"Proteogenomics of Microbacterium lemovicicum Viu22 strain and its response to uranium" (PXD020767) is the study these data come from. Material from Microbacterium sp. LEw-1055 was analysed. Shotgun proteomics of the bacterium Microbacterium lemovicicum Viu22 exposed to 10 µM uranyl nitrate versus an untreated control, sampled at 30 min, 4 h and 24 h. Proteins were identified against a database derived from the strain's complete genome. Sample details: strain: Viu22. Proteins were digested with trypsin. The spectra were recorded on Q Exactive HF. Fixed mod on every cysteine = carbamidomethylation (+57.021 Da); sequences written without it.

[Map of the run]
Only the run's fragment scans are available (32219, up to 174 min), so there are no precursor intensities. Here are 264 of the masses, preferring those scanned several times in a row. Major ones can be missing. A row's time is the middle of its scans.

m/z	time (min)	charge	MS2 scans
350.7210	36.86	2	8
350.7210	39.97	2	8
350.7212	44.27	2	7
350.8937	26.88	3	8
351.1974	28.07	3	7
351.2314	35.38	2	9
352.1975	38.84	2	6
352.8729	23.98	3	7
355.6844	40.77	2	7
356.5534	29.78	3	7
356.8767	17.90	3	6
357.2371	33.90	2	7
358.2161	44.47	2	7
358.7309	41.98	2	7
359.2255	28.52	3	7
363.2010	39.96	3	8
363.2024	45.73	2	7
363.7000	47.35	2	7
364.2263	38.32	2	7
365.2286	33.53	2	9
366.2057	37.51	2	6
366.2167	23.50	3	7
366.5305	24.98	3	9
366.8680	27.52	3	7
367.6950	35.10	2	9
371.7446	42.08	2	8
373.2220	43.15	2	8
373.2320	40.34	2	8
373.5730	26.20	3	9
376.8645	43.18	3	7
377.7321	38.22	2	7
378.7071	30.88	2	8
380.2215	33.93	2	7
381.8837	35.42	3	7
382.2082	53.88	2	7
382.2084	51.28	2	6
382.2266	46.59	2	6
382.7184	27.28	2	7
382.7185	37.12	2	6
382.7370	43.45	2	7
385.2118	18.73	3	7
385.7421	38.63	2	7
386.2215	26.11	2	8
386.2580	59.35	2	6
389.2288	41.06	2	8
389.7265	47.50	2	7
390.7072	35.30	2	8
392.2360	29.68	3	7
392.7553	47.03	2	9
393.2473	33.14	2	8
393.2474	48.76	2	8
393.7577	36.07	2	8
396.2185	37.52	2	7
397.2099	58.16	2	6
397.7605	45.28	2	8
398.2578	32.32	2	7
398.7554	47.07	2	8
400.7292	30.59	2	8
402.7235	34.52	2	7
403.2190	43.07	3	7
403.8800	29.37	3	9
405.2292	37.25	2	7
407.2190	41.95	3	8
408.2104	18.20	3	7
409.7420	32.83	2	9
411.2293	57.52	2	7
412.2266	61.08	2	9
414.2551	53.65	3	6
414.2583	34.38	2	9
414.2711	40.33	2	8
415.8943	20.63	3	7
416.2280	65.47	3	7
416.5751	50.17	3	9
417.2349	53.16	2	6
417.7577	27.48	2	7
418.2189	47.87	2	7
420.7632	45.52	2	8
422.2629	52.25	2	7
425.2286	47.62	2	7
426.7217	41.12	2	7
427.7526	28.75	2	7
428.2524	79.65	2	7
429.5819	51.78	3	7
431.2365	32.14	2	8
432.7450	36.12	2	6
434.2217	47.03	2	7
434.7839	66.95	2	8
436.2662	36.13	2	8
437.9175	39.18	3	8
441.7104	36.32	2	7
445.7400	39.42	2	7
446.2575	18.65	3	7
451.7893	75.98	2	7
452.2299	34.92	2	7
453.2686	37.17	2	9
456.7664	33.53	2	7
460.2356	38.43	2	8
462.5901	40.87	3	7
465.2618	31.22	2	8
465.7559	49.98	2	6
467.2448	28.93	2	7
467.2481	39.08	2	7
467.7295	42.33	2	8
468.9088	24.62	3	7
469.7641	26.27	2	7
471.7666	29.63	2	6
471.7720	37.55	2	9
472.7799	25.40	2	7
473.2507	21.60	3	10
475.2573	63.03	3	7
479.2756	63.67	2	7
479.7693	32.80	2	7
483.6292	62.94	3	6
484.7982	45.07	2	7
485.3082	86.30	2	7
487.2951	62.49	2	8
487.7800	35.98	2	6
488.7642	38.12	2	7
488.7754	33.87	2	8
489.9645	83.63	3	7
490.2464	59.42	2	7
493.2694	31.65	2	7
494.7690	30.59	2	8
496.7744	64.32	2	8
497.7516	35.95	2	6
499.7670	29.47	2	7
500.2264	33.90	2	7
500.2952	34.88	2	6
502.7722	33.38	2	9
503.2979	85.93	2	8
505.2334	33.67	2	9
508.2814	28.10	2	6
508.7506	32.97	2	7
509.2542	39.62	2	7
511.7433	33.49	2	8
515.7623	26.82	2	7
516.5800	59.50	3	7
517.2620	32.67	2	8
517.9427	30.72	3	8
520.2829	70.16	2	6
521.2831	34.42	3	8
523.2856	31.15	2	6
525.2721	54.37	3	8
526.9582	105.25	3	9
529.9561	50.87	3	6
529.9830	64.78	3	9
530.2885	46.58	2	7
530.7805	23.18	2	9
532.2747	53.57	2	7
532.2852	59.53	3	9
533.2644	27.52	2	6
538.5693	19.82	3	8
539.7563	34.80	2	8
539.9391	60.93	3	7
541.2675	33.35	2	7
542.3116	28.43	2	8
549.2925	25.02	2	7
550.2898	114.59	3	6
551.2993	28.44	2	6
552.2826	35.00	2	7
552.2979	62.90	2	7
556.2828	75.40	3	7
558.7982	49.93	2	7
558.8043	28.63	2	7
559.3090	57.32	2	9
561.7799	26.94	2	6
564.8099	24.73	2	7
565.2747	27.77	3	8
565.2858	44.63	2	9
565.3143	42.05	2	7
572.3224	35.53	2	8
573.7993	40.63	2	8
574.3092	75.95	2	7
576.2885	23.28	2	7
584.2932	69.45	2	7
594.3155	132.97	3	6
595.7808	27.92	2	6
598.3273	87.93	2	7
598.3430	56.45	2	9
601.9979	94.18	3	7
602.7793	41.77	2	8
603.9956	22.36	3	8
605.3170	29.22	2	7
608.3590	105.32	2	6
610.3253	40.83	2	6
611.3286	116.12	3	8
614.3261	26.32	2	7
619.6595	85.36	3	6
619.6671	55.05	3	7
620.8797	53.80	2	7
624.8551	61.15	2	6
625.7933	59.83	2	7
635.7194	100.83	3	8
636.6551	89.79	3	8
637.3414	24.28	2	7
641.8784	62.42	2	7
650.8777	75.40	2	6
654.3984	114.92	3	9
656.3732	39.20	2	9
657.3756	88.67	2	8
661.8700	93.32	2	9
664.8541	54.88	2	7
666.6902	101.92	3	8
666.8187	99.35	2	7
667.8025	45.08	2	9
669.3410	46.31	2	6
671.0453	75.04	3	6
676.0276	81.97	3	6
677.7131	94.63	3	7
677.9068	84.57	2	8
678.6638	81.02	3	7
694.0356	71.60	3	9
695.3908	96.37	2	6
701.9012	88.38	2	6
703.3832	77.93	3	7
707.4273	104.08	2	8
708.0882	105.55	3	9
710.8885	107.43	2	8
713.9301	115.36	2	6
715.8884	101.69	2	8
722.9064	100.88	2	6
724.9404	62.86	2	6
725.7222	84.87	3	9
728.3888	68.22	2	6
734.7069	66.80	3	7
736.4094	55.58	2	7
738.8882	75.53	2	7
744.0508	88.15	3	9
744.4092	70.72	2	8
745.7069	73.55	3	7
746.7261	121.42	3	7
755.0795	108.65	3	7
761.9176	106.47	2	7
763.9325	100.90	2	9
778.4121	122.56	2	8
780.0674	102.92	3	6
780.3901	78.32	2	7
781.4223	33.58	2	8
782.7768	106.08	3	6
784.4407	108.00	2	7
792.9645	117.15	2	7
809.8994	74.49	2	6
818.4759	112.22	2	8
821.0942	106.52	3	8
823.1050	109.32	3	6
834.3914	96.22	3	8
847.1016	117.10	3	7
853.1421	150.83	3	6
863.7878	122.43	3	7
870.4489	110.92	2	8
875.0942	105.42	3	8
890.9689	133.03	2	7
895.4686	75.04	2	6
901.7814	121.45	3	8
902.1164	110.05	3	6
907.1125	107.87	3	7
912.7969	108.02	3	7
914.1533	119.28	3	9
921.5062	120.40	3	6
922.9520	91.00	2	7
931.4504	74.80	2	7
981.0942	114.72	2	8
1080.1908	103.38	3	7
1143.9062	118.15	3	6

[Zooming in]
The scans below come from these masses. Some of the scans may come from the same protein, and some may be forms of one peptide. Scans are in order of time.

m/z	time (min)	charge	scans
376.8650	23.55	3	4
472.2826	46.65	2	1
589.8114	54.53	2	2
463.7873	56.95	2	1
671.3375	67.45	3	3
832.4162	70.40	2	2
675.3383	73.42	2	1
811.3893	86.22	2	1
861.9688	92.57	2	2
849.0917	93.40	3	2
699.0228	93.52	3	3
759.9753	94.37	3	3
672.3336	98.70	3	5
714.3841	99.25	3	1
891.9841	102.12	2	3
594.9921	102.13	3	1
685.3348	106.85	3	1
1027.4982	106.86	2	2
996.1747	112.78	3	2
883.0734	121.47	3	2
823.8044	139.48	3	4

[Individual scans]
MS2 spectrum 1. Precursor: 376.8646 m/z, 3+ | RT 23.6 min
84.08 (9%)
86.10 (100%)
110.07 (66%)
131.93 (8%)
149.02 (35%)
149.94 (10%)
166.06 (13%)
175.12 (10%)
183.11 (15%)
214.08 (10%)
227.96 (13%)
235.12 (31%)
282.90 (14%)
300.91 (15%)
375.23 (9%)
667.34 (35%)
Fragment matches: 175.12: y1 +R | 375.23: y3 +VT | 667.34: y5 +YE | 235.12: int(PH) | 86.10: L/I immonium | 110.07: H immonium
Peptide call: LNPHYEVTR [0.90]

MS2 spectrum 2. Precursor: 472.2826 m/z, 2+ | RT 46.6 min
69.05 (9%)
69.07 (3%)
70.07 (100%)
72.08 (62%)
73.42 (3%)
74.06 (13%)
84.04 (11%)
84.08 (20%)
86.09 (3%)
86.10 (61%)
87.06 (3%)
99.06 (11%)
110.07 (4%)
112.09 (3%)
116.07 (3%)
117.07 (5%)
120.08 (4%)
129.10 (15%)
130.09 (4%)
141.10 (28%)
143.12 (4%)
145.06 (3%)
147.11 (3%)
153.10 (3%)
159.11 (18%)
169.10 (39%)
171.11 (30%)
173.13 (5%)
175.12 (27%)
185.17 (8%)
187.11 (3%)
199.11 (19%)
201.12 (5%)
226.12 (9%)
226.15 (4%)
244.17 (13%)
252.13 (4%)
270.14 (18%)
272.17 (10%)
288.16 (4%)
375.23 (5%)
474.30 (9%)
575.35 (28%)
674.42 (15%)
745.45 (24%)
Fragment matches: 175.12: y1 +R | 375.23: y3 +SL | 474.30: y4 +V | 575.35: y5 +T | 674.42: y6 +V | 745.45: y7 +A | 199.11: b2 +TP | 270.14: b3 +A | 252.13: b3-H2O | 74.06: a1 | 171.11: a2 | 141.10: int(PA-CO) | 159.11: int(VS-CO) | 169.10: int(PA) | 173.13: int(VT-CO) | 187.11: int(VS) | 201.12: int(VT) | 288.16: int(TVS) | 70.07: P immonium | 72.08: V immonium | 86.10: L/I immonium | 112.09: R-NH3 immonium
Peptide call: TPAVTVSLR [0.99]

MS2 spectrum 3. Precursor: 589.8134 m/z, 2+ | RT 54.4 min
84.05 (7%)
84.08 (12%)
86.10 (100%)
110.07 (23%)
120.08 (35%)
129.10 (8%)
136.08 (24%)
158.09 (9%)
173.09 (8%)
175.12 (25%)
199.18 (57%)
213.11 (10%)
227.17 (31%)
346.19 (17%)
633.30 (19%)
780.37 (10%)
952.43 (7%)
Fragment matches: 175.12: y1 +R | 346.19: y3 +NG | 633.30: y6 +ATD | 780.37: y7 +F | 952.43: y9 +AT | 227.17: b2 +LL | 158.09: y1-NH3 | 199.18: a2 | 173.09: int(AT) | 86.10: L/I immonium | 120.08: F immonium
Peptide call: LLATFATDNGR [0.99]

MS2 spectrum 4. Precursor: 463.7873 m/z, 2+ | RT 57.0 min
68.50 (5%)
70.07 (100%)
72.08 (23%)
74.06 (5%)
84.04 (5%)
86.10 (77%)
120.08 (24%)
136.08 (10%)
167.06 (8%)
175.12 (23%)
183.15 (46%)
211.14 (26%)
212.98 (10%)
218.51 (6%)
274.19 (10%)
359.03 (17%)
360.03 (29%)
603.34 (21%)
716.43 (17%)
Fragment matches: 175.12: y1 +R | 274.19: y2 +V | 603.34: y5 +VTE | 716.43: y6 +L | 211.14: b2 +LP | 183.15: a2 | 70.07: P immonium | 72.08: V immonium | 74.06: T immonium | 84.04: E-H2O immonium | 86.10: L/I immonium
Peptide call: LPLVTEVR [0.99]

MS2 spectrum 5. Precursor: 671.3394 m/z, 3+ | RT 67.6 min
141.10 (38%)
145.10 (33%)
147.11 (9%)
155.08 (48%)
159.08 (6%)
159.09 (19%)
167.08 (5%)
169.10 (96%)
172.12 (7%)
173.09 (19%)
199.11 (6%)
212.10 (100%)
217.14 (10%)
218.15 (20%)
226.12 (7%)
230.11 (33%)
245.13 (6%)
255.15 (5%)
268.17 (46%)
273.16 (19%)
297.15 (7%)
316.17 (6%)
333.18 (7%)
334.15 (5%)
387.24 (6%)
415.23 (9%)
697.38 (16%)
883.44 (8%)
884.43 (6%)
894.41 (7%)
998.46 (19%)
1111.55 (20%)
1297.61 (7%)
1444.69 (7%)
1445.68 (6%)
Fragment matches: 147.11: y1 +K | 218.15: y2 +A | 333.18: y3 +D | 697.38: y6 +RAH | 883.44: y8 +AD | 998.46: y9 +D | 1111.55: y10 +L | 1297.61: y11 +W | 1444.69: y12 +F | 173.09: b2 +AT | 230.11: b3 +G | 155.08: b2-H2O | 212.10: b3-H2O | 145.10: a2 | 141.10: int(AP-CO) | 159.08: int(TG) | 169.10: int(AP) | 226.12: int(GAP) | 268.17: int(PAV) | 415.23: int(PAVF) | 159.09: W immonium
Peptide call: ATGAPAVFWLDADRAHDAK [0.99]

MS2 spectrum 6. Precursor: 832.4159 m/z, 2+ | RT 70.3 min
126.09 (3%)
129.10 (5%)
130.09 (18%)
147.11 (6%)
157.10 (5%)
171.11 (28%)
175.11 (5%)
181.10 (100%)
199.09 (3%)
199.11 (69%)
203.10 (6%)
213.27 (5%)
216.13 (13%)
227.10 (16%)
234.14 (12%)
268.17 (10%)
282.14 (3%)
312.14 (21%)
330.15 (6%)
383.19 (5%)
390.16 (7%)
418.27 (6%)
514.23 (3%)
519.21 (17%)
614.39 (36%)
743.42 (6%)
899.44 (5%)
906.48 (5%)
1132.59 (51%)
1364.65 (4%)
Fragment matches: 147.11: y1 +K | 234.14: y2 +S | 418.27: y4 +AL | 614.39: y6 +PV | 743.42: y7 +E | 906.48: y8 +Y | 1132.59: y10 +PE | 203.10: b2 +TT | 129.10: y1-H2O | 130.09: y1-NH3 | 216.13: y2-H2O | 282.14: b3-H2O | 383.19: b4-H2O | 514.23: b5-H2O | 175.11: a2 | 268.17: int(PVA) | 312.14: int(PTM-H2O) | 330.15: int(PTM) | 390.16: int(PEY) | 519.21: int(PEYE)
Peptide call: TTPTMPEYEPVALSK [0.99]

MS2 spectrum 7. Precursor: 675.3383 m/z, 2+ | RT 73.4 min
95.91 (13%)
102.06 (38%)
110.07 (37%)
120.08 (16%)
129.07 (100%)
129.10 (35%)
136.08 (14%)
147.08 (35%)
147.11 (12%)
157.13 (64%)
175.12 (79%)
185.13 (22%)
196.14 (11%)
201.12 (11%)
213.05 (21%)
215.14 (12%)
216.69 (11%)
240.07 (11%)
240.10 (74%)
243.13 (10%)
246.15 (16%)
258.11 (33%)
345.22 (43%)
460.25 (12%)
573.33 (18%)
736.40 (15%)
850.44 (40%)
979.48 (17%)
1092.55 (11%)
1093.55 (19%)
Fragment matches: 175.12: y1 +R | 246.15: y2 +A | 345.22: y3 +V | 460.25: y4 +D | 573.33: y5 +L | 736.40: y6 +Y | 850.44: y7 +N | 979.48: y8 +E | 1092.55: y9 +L | 258.11: b2 +EQ | 240.10: b2-H2O | 102.06: a1 | 215.14: int(LE-CO) | 243.13: int(LE) | 136.08: Y immonium
Peptide call: EQLENYLDVAR [0.99]

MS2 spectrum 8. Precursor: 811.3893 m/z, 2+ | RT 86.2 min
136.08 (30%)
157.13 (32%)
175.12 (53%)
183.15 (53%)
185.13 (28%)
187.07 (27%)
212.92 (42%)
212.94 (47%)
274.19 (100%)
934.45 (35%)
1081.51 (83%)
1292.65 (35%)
Fragment matches: 175.12: y1 +R | 274.19: y2 +V | 934.45: y8 | 1081.51: y9 +F | 187.07: b2 +AD
Peptide call: ADGSPLFEEVTSDVR [0.90]

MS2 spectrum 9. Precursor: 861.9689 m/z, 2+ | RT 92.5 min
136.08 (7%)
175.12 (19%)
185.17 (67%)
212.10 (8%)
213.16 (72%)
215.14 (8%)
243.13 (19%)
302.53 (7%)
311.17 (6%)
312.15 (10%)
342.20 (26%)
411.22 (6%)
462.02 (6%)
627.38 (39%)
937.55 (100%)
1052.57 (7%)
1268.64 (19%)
Fragment matches: 175.12: y1 +R | 627.38: y5 | 937.55: y8 +PNV | 1052.57: y9 +D | 1268.64: y11 +SE | 213.16: b2 +VL | 342.20: b3 +E | 185.17: a2 | 212.10: int(PN) | 215.14: int(LE-CO) | 243.13: int(LE) | 311.17: int(PNV)
Peptide call: VLELSEDPNVPLLER [0.99]

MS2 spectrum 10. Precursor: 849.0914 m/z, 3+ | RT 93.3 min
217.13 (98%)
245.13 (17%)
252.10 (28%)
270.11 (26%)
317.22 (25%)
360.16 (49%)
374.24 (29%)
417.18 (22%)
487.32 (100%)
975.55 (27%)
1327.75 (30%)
Fragment matches: 317.22: y3 +GIK | 374.24: y4 +G | 487.32: y5 +L | 975.55: y9 | 217.13: int(PF-CO) | 245.13: int(PF) | 270.11: int(DGP) | 360.16: int(PFD) | 417.18: int(DGPF)
Peptide call: AADGPFDETEANPVRPYIDLGGIK [0.60]

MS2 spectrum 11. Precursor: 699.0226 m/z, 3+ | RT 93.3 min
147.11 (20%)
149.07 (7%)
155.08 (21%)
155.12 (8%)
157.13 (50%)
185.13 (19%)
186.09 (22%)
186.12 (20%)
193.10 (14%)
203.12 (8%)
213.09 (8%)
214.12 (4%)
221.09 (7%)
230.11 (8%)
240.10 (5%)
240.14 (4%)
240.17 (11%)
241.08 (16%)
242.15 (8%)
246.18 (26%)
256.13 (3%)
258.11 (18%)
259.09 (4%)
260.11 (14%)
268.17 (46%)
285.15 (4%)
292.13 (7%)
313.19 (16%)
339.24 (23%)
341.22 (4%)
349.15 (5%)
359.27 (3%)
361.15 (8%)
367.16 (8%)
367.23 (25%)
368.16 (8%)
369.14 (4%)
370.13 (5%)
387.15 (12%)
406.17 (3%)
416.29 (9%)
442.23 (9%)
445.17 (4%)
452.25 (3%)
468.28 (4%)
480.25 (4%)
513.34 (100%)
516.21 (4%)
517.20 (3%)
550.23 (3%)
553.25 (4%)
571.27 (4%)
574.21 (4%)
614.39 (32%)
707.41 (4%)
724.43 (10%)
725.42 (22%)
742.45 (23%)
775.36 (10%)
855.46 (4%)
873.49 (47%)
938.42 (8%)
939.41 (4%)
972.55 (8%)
Fragment matches: 147.11: y1 +K | 246.18: y2 +V | 359.27: y3 +L | 416.29: y4 +G | 513.34: y5 +P | 614.39: y6 +T | 742.45: y7 +Q | 873.49: y8 +M | 972.55: y9 +V | 185.13: b2 +AL | 313.19: b3 +Q | 442.23: b4 +E | 571.27: b5 +E | 775.36: b7 +FG | 938.42: b8 +Y | 725.42: y7-NH3 | 157.13: a2 | 155.08: int(PG) | 186.09: int(AN) | 186.12: int(NV-CO) | 193.10: int(GY-CO) | 214.12: int(NV) | 221.09: int(GY) | 230.11: int(QT) | 240.10: int(QE-H2O) | 242.15: int(LQ) | 256.13: int(TPG) | 258.11: int(QE) | 260.11: int(MQ) | 268.17: int(PGL) | 285.15: int(ANV) | 292.13: int(GYA) | 349.15: int(YAN) | 367.23: int(PGLV) | 368.16: int(FGY) | 369.14: int(QEE-H2O) | 387.15: int(QEE)
Peptide call: ALQEEFGYANVMQTPGLVK [0.99]

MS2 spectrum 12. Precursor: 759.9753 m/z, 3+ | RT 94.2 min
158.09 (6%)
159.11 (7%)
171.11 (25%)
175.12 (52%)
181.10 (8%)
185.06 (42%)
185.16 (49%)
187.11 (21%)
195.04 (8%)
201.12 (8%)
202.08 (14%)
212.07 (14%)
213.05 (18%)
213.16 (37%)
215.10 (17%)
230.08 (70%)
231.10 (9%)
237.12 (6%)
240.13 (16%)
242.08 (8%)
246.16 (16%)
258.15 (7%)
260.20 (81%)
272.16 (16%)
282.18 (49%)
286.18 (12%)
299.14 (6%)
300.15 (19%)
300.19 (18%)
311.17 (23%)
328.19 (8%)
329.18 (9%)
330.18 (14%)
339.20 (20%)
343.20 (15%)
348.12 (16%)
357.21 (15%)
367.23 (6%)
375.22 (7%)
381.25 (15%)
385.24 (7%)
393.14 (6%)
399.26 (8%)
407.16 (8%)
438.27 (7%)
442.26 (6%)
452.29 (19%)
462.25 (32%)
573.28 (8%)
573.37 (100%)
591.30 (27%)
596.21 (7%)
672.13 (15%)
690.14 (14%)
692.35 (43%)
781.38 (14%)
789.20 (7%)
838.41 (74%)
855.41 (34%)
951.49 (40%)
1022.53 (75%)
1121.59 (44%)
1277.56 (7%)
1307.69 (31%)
Fragment matches: -
Peptide call: unassigned
Seems to contain ions of: VLSVVALGTTFGEAR, 2+, precursor 760.43. Ions: 175.12: y1 | 213.16: b2 | 246.16: y2 | 300.19: b3 | 399.26: b4 | 781.38: y7 | 838.41: y8 | 951.49: y9 | 1022.53: y10 | 1121.59: y11 | 1307.69: y13

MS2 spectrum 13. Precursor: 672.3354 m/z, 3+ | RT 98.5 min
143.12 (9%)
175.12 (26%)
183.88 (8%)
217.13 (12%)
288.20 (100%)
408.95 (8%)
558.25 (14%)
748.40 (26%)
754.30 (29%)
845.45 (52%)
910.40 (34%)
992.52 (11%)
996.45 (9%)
Fragment matches: 175.12: y1 +R | 288.20: y2 +I | 748.40: y6 | 845.45: y7 +P | 992.52: y8 +F | 754.30: b7 | 910.40: b9 +VG | 558.25: int(PPFTD)
Peptide call: HEDGSVEVGIFPPFTDIR [0.90]

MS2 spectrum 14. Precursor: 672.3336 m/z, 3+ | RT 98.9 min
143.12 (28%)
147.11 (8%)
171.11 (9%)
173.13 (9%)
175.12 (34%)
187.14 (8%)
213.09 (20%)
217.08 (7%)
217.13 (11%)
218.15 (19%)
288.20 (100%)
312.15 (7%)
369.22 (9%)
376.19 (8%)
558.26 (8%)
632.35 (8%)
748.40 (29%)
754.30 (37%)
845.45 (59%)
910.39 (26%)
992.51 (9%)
Same precursor as scan 13 and at about the same time. Recurring here: that scan's b7, b9, y1, y2, y6, y7 and y8.
Fragment matches: 175.12: y1 +R | 288.20: y2 +I | 748.40: y6 | 845.45: y7 +P | 992.51: y8 +F | 754.30: b7 | 910.39: b9 +VG | 143.12: int(GI-CO) | 171.11: int(GI) | 217.08: int(TD) | 558.26: int(PPFTD)
Peptide call: HEDGSVEVGIFPPFTDIR [0.90]

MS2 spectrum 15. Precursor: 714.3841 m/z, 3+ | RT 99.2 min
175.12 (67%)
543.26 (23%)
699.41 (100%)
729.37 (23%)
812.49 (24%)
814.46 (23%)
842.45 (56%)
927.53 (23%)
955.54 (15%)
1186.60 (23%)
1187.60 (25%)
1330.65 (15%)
Fragment matches: 175.12: y1 +R | 699.41: y6 | 812.49: y7 +L | 927.53: y8 +D | 1186.60: y11 +GSD | 729.37: b6 | 842.45: b7 +L | 955.54: b8 +I | 814.46: a7 | 1187.60: y11 iso1
Peptide call: RIAWDSLIGSDDLPNTIVR [0.90]

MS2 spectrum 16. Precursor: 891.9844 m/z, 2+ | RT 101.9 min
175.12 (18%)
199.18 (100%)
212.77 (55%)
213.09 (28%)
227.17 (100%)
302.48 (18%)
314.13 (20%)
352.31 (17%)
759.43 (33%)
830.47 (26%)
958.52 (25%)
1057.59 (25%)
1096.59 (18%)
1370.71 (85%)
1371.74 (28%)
Fragment matches: 175.12: y1 +R | 759.43: y6 | 830.47: y7 +A | 958.52: y8 +Q | 1057.59: y9 +V | 1370.71: y12 +PDT | 227.17: b2 +LL | 199.18: a2 | 213.09: int(DP) | 314.13: int(PDT)
Peptide call: LLADPDTVQALQELTR [0.90]

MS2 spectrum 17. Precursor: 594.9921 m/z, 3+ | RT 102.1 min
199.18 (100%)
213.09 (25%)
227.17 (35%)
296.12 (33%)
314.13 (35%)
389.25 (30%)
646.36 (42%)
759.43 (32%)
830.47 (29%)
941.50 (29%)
The same neutral mass as scan 16, at another charge and at about the same time. The peaks in common include scan 16's b2, y6 and y7.
Fragment matches: 389.25: y3 +LTR | 646.36: y5 +QE | 759.43: y6 +L | 830.47: y7 +A | 227.17: b2 +LL | 941.50: y8-NH3 | 199.18: a2 | 213.09: int(DP) | 296.12: int(PDT-H2O) | 314.13: int(PDT)
Peptide call: LLADPDTVQALQELTR [0.90]

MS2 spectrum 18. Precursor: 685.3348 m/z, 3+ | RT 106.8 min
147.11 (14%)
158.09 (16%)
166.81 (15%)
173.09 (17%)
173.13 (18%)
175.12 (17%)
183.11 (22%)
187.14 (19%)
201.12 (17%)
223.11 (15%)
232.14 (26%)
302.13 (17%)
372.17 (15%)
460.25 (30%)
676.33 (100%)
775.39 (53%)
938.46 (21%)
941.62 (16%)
Fragment matches: 175.12: y1 +R | 232.14: y2 +G | 460.25: y4 +VE | 676.33: y6 +SE | 775.39: y7 +V | 938.46: y8 +Y | 201.12: b2 +VT | 158.09: y1-NH3 | 183.11: b2-H2O | 173.13: a2 | 173.09: int(TA) | 372.17: int(LEE)
Peptide call: VTATDGTVLEEYVSEVEGR [0.90]

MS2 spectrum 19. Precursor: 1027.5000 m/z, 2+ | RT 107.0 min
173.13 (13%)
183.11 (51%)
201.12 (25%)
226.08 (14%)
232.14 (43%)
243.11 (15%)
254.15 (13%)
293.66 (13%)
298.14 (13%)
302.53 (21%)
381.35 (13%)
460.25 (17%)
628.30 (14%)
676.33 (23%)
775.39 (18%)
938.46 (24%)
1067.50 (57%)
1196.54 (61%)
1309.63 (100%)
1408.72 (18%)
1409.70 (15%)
Same neutral mass as scan 18, in a different charge state and at about the same time. Recurring here: scan 18's b2, y2, y4, y6, y7 and y8.
Fragment matches: 232.14: y2 +GR | 460.25: y4 +VE | 676.33: y6 +SE | 775.39: y7 +V | 938.46: y8 +Y | 1067.50: y9 +E | 1196.54: y10 +E | 1309.63: y11 +L | 1408.72: y12 +V | 201.12: b2 +VT | 183.11: b2-H2O | 254.15: b3-H2O | 628.30: b7-H2O | 173.13: a2
Peptide call: VTATDGTVLEEYVSEVEGR [0.99]

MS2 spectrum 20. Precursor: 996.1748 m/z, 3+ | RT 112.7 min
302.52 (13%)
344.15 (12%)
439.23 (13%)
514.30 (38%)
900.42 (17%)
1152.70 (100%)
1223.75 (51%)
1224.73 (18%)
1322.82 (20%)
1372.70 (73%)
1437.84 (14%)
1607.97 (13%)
Fragment matches: 900.42: y8 | 1372.70: y12 | 344.15: b5 | 439.23: b6-H2O
Peptide call: AGAGSLAGAFGIQDDLAVPYLVHMGTQAQK [0.60]

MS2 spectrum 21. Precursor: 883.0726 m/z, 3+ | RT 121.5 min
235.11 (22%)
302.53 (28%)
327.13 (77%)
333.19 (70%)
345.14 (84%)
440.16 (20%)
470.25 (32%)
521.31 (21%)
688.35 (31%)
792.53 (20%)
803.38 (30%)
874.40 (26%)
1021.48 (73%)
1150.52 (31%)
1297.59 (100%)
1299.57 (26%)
Fragment matches: 333.19: y3 +GTR | 470.25: y4 +H | 688.35: y6 +FA | 803.38: y7 +D | 874.40: y8 +A | 1021.48: y9 +F | 1150.52: y10 +E | 1297.59: y11 +F | 345.14: b4-H2O
Peptide call: SSSTVFWNGPMGVFEFADFAHGTR [0.90]

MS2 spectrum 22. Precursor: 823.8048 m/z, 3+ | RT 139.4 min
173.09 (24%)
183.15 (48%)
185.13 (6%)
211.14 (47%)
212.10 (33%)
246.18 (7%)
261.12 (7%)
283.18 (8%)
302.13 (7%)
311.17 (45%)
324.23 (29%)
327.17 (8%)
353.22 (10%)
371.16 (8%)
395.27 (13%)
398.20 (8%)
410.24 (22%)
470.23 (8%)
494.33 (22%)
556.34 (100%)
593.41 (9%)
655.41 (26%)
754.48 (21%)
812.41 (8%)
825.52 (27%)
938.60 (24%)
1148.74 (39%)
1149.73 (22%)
Fragment matches: 246.18: y2 +VK | 556.34: y5 +PNV | 655.41: y6 +V | 754.48: y7 +V | 825.52: y8 +A | 938.60: y9 +L | 1148.74: y11 +PL | 173.09: b2 +TA | 302.13: b3 +E | 371.16: b4-H2O | 812.41: b9-H2O | 183.15: int(PL-CO) | 185.13: int(LA) | 211.14: int(PL) | 212.10: int(PN) | 261.12: int(YP) | 311.17: int(VPN) | 324.23: int(PLL) | 395.27: int(PLLA) | 410.24: int(VVPN) | 494.33: int(PLLAV)
Peptide call: TAESVLAASVASAYPLLAVVPNVVK [0.90]

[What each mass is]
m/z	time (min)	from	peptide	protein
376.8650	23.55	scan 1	LNPHYEVTR	-
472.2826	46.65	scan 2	TPAVTVSLR	-
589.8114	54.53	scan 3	LLATFATDNGR	-
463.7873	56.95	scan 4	LPLVTEVR	-
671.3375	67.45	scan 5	ATGAPAVFWLDADRAHDAK	-
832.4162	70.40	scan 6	TTPTMPEYEPVALSK	Short chain dehydrogenase (A0A4Y3QM47)
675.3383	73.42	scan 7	EQLENYLDVAR	-
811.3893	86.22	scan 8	ADGSPLFEEVTSDVR	-
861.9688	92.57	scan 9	VLELSEDPNVPLLER	-
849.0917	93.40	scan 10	AADGPFDETEANPVRPYIDLGGIK (uncertain)	-
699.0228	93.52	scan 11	ALQEEFGYANVMQTPGLVK	-
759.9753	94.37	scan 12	not assigned	-
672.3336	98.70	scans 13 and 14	HEDGSVEVGIFPPFTDIR	-
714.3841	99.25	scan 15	RIAWDSLIGSDDLPNTIVR	-
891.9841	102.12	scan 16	LLADPDTVQALQELTR	-
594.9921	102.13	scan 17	LLADPDTVQALQELTR	-
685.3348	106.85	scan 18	VTATDGTVLEEYVSEVEGR	-
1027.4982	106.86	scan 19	VTATDGTVLEEYVSEVEGR	-
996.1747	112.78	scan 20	AGAGSLAGAFGIQDDLAVPYLVHMGTQAQK (uncertain)	-
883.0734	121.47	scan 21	SSSTVFWNGPMGVFEFADFAHGTR	-
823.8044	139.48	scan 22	TAESVLAASVASAYPLLAVVPNVVK	-